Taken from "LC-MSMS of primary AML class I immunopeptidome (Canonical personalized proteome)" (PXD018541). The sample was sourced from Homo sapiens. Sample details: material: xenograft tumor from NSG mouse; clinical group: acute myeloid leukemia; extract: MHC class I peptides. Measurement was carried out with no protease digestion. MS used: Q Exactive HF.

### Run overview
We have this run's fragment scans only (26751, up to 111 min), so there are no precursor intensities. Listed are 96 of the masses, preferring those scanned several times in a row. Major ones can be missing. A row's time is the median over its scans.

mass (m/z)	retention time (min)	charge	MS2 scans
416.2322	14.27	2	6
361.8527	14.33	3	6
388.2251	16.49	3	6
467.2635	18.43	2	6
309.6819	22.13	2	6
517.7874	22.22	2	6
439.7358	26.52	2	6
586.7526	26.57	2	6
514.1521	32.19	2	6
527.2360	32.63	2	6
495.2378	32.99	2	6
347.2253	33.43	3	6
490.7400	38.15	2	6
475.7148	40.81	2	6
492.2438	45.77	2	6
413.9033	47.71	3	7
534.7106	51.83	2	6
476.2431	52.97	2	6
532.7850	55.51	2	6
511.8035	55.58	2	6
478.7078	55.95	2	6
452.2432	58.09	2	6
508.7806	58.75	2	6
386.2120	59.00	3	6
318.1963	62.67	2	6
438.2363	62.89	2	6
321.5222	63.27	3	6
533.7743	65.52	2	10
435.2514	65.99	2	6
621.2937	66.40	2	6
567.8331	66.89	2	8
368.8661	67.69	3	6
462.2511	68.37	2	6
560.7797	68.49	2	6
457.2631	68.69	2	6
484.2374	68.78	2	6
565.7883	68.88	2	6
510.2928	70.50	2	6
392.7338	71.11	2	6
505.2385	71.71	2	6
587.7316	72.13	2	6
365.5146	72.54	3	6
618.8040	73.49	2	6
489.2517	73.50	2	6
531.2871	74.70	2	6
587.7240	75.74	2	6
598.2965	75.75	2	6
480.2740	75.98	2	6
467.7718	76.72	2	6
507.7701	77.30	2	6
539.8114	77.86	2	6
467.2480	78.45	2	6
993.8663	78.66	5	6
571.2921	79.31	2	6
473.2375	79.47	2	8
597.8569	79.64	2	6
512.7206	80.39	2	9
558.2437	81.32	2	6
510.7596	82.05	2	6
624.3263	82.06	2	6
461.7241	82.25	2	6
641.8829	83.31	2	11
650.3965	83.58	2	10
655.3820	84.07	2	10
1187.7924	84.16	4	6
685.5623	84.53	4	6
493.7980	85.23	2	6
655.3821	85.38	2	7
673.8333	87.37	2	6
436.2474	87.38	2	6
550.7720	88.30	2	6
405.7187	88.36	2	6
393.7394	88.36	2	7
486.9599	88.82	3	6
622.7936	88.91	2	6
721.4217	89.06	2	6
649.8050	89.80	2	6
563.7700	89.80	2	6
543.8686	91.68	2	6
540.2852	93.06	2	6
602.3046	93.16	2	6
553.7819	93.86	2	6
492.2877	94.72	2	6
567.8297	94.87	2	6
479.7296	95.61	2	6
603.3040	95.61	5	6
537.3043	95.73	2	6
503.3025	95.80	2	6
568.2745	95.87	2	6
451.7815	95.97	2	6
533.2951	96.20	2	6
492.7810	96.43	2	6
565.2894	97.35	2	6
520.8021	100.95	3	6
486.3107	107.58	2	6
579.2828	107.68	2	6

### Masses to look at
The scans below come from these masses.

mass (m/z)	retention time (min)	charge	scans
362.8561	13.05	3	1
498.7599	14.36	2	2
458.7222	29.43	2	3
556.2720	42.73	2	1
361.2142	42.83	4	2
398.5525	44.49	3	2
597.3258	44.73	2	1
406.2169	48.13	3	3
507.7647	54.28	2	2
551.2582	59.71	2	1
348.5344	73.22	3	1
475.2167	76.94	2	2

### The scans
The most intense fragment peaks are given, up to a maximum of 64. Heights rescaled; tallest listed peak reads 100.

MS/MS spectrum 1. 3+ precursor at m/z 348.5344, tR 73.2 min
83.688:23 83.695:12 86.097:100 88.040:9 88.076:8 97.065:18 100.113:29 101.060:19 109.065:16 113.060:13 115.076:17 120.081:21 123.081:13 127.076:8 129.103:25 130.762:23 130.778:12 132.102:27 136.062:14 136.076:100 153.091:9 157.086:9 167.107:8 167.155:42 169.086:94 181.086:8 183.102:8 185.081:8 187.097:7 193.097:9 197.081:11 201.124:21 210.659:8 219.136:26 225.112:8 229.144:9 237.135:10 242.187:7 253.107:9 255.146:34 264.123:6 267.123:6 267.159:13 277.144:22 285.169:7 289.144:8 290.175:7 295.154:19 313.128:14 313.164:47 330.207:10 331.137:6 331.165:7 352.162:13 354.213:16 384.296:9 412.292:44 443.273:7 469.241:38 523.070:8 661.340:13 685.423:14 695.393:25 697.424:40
Candidate peptides:
- KLLGYDVHV - confident
Peaks accounted for: y2 = 255.146, y3 = 354.213, y4 = 469.241, b2 = 242.187, b4 = 412.292, y2-18 = 237.135, a4 = 384.296, DVH internal = 352.162, imm. L/I = 86.097, imm. D = 88.040, imm. Y = 136.076

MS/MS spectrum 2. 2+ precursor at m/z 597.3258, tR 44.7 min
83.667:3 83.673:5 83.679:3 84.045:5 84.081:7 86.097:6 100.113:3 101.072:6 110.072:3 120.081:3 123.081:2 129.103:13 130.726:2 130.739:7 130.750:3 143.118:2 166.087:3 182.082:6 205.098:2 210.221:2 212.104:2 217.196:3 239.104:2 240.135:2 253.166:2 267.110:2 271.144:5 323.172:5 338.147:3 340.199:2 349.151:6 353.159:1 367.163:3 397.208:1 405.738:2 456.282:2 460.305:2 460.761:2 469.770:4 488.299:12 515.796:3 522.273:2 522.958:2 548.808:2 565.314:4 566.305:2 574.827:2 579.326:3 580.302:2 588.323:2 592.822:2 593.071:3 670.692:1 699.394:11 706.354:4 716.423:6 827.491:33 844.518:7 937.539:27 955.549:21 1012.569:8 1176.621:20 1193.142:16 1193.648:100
Candidate peptides:
- IRAFPNKQGY - confident
Peaks accounted for: y1 = 182.082, y2 = 239.104, y3 = 367.163, y6 = 706.354, b4 = 488.299, b6 = 699.394, b7 = 827.491, b8 = 955.549, b9 = 1012.569, y3-18 = 349.151, b2-17 = 253.166, b7-17^2 = 405.738, b8-18 = 937.539, b8-17^2 = 469.770, a4 = 460.305, precursor-18^2 = 588.323, precursor = 1193.648, PNK internal = 340.199, imm. Q-17 = 84.045, imm. K-17 = 84.081, imm. L/I = 86.097, imm. Q = 101.072, imm. F = 120.081

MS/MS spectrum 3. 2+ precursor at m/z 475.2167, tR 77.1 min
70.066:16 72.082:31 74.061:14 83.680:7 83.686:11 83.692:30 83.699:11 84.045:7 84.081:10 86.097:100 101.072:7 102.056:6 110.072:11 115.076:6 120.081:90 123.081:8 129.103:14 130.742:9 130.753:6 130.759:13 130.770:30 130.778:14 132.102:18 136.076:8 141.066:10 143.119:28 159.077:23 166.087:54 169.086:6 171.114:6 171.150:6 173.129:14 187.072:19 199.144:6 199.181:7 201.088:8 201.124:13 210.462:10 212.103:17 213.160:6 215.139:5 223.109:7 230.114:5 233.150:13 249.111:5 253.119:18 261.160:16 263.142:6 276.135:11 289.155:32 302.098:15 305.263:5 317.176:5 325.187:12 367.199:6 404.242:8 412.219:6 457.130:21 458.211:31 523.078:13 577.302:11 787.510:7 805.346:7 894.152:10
Candidate peptides:
- GEDAPNLSF - confident
Peaks accounted for: y1 = 166.087, y2 = 253.119, y5 = 577.302, b2 = 187.072, b3 = 302.098, a2 = 159.077, PNL internal = 325.187, PNLS internal = 412.219, imm. P = 70.066, imm. E-18 = 84.045, imm. L/I = 86.097, imm. E = 102.056, imm. F = 120.081

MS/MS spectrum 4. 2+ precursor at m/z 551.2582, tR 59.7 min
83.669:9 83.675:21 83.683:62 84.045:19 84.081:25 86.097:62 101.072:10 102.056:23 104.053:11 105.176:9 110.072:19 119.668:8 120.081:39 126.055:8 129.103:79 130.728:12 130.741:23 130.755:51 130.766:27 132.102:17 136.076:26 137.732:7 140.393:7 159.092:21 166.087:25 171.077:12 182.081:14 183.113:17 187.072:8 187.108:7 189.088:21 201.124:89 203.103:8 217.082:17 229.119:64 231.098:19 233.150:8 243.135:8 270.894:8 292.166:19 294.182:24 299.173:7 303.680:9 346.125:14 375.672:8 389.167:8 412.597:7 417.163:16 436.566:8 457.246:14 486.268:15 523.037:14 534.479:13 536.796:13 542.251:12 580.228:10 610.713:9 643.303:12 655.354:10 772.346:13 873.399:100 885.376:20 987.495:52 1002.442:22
Candidate peptides:
- VETEDAYKF - confident
Peaks accounted for: y1 = 166.087, y2 = 294.182, y3 = 457.246, y5 = 643.303, y6 = 772.346, y7 = 873.399, y8 = 1002.442, b2 = 229.119, a2 = 201.124, precursor-18^2 = 542.251, TED internal = 346.125, TEDA internal = 417.163, imm. E-18 = 84.045, imm. K-17 = 84.081, imm. E = 102.056, imm. F = 120.081, imm. Y = 136.076

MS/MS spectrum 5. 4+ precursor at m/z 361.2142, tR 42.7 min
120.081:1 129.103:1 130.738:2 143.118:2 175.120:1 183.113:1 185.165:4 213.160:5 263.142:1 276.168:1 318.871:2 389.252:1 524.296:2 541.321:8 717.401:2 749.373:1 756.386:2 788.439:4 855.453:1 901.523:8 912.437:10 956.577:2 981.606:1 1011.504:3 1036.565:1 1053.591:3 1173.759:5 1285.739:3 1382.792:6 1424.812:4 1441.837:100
Candidate peptides:
- RRLDIAGRDITR - confident
Peaks accounted for: y1 = 175.120, y2 = 276.168, y3 = 389.252, y6 = 717.401, y7 = 788.439, y8 = 901.523, y11 = 1285.739, b4 = 541.321, b9 = 1053.591, b4-17 = 524.296, b9-17 = 1036.565, precursor = 1441.837

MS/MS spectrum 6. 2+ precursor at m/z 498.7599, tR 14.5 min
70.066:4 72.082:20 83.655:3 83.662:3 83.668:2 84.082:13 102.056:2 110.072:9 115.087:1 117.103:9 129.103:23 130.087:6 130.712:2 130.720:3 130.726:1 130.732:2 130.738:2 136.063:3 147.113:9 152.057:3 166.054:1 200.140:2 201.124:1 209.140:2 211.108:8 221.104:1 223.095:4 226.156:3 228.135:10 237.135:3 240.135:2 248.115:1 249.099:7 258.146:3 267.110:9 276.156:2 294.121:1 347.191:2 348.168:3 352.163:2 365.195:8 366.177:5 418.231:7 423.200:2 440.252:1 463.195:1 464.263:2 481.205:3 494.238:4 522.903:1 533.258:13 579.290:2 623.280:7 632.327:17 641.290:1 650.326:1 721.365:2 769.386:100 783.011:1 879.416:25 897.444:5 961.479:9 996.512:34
Candidate peptides:
- HEVQNLEK - probable
Peaks accounted for: y1 = 147.113, y2 = 276.156, b2 = 267.110, b3 = 366.177, b4 = 494.238, b6 = 721.365, y1-18 = 129.103, y1-17 = 130.087, y2-18 = 258.146, b2-18 = 249.099, b3-18 = 348.168, precursor = 996.512, imm. V = 72.082, imm. K-17 = 84.082, imm. E = 102.056, imm. H = 110.072
Further peaks fit a co-eluting peptide: QVVHDANTL (2+, m/z 498.76): b2 = 228.135, y3 = 347.191, y4 = 418.231, b4 = 464.263, y5 = 533.258, b5 = 579.290, b6 = 650.326, y7 = 769.386

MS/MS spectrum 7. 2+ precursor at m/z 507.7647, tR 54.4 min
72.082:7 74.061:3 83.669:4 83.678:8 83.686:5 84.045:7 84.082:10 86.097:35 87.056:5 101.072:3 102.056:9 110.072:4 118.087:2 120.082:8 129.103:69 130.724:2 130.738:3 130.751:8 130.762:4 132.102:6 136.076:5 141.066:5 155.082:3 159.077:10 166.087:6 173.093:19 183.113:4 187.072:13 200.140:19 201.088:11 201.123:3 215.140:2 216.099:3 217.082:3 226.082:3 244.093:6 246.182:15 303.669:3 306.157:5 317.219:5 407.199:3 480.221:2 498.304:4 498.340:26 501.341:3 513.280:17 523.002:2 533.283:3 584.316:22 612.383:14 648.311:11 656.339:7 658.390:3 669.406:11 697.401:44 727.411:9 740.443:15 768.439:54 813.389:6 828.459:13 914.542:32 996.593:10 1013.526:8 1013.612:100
Candidate peptides:
- GETDNPRLL - confident
Peaks accounted for: y1 = 132.102, y4 = 498.340, y5 = 612.383, y6 = 727.411, y7 = 828.459, b2 = 187.072, a2 = 159.077, imm. T = 74.061, imm. E-18 = 84.045, imm. L/I = 86.097, imm. N = 87.056, imm. E = 102.056

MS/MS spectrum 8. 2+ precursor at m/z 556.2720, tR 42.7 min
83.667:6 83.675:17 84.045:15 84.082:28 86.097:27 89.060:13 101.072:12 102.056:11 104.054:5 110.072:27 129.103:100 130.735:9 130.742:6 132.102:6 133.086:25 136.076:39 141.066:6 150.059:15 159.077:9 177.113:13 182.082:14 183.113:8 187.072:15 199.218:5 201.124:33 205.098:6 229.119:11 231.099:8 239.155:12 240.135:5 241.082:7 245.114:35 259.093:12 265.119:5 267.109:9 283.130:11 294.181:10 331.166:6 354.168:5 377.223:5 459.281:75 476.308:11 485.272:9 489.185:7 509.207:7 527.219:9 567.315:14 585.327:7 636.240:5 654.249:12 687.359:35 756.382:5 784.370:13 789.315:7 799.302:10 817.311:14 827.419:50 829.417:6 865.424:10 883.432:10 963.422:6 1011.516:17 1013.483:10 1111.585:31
Candidate peptides:
- EVKVEPM[+15.9949]TY - probable
Peaks accounted for: y1 = 182.082, y2 = 283.130, y4 = 527.219, y7 = 883.432, b2 = 229.119, b5 = 585.327, b7 = 829.417, y2-18 = 265.119, y4-18 = 509.207, y7-18 = 865.424, b5-18 = 567.315, a1 = 102.056, a2 = 201.124, imm. E-18 = 84.045, imm. K-17 = 84.082, imm. M = 104.054, imm. Y = 136.076

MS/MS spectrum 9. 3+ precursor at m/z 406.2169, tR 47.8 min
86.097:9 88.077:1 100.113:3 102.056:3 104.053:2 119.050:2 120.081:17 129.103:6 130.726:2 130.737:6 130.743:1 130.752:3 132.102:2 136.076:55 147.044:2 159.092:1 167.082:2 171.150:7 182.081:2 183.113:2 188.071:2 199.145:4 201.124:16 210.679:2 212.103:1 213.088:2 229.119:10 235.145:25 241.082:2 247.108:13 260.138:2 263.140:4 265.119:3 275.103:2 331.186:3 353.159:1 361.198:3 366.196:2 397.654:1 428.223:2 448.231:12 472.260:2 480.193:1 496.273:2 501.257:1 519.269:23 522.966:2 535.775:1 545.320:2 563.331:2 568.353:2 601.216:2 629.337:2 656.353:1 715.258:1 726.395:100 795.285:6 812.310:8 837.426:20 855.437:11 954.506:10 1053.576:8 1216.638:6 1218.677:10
Candidate peptides:
- YVVEPYRKY - confident
Peaks accounted for: y1 = 182.081, y4 = 629.337, y5 = 726.395, y6 = 855.437, y6^2 = 428.223, y7 = 954.506, y8 = 1053.576, b2 = 263.140, y6-18 = 837.426, a2 = 235.145, precursor = 1216.638, VV-28 internal = 171.150, VV internal = 199.145, VE-28 internal = 201.124, VE internal = 229.119, PYRK internal = 545.320, imm. E = 102.056, imm. Y = 136.076

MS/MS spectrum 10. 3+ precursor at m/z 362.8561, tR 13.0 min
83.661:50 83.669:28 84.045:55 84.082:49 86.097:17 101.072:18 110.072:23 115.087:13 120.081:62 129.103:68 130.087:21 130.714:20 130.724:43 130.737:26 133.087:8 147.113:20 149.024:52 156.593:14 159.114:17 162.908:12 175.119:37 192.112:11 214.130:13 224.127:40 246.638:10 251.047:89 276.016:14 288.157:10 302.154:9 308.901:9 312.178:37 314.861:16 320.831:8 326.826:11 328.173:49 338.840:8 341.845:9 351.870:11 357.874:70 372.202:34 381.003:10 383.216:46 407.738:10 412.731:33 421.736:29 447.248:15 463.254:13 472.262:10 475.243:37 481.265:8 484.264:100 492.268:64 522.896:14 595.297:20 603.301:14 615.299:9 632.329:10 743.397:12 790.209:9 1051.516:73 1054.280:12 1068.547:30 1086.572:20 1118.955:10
Candidate peptides:
- GRNFQTAHR - confident
Peaks accounted for: y1 = 175.119, y2 = 312.178, y2^2 = 156.593, y3 = 383.216, y3^2 = 192.112, y4 = 484.264, b2 = 214.130, b3 = 328.173, b4 = 475.243, b5 = 603.301, b5^2 = 302.154, y5-17 = 595.297, a4 = 447.248, imm. Q-17 = 84.045, imm. Q = 101.072, imm. H = 110.072, imm. F = 120.081

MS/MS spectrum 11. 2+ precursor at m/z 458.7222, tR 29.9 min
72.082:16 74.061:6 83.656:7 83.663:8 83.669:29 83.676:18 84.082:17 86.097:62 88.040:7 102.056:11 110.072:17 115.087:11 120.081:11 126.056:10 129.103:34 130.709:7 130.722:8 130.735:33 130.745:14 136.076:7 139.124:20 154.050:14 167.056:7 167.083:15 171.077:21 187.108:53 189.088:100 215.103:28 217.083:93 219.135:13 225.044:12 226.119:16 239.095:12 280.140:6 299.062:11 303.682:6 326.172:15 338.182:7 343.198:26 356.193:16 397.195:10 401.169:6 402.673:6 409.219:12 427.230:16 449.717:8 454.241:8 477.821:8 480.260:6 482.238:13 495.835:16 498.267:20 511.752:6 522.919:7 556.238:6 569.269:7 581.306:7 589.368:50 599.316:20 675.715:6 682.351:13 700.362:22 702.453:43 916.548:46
Candidate peptides:
- SETTAAHSL - confident
Peaks accounted for: y2 = 219.135, y3 = 356.193, y4 = 427.230, y5 = 498.267, y6 = 599.316, y7 = 700.362, b2 = 217.083, y3-18 = 338.182, y4-18 = 409.219, y5-18 = 480.260, y6-18 = 581.306, y7-18 = 682.351, b4-18 = 401.169, a2 = 189.088, precursor-18^2 = 449.717, AAH internal = 280.140, imm. T = 74.061, imm. L/I = 86.097, imm. E = 102.056, imm. H = 110.072

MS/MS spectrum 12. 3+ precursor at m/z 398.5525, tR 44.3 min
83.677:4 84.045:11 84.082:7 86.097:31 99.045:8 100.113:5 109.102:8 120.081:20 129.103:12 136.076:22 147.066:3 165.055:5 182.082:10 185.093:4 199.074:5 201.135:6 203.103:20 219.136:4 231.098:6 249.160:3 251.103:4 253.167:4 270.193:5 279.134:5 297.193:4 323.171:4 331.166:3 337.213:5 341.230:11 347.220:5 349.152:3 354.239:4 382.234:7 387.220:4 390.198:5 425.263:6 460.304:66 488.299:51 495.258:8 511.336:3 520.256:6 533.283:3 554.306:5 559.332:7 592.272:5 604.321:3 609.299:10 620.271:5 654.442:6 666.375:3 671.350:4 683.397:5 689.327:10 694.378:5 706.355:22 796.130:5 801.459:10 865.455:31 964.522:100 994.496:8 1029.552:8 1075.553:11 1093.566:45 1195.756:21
Same neutral mass as scan 2, in a different charge state and at about the same time. Recurring here: scan 2's b4, y1 and y6.
Candidate peptides:
- IRAFPNKQGY - confident
Peaks accounted for: y1 = 182.082, y4 = 495.258, y5 = 609.299, y6 = 706.355, b2 = 270.193, b3 = 341.230, b4 = 488.299, y3-18 = 349.152, y5-17 = 592.272, y6-17 = 689.327, b2-17 = 253.167, a4 = 460.304, imm. Q-17 = 84.045, imm. K-17 = 84.082, imm. L/I = 86.097, imm. F = 120.081, imm. Y = 136.076

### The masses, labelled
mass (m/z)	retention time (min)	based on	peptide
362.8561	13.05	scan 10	GRNFQTAHR
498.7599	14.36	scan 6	HEVQNLEK
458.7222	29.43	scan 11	SETTAAHSL
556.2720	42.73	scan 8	EVKVEPM[+15.9949]TY
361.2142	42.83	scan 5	RRLDIAGRDITR
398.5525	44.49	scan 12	IRAFPNKQGY
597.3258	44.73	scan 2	IRAFPNKQGY
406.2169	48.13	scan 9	YVVEPYRKY
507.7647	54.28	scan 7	GETDNPRLL
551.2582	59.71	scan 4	VETEDAYKF
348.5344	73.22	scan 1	KLLGYDVHV
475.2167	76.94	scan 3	GEDAPNLSF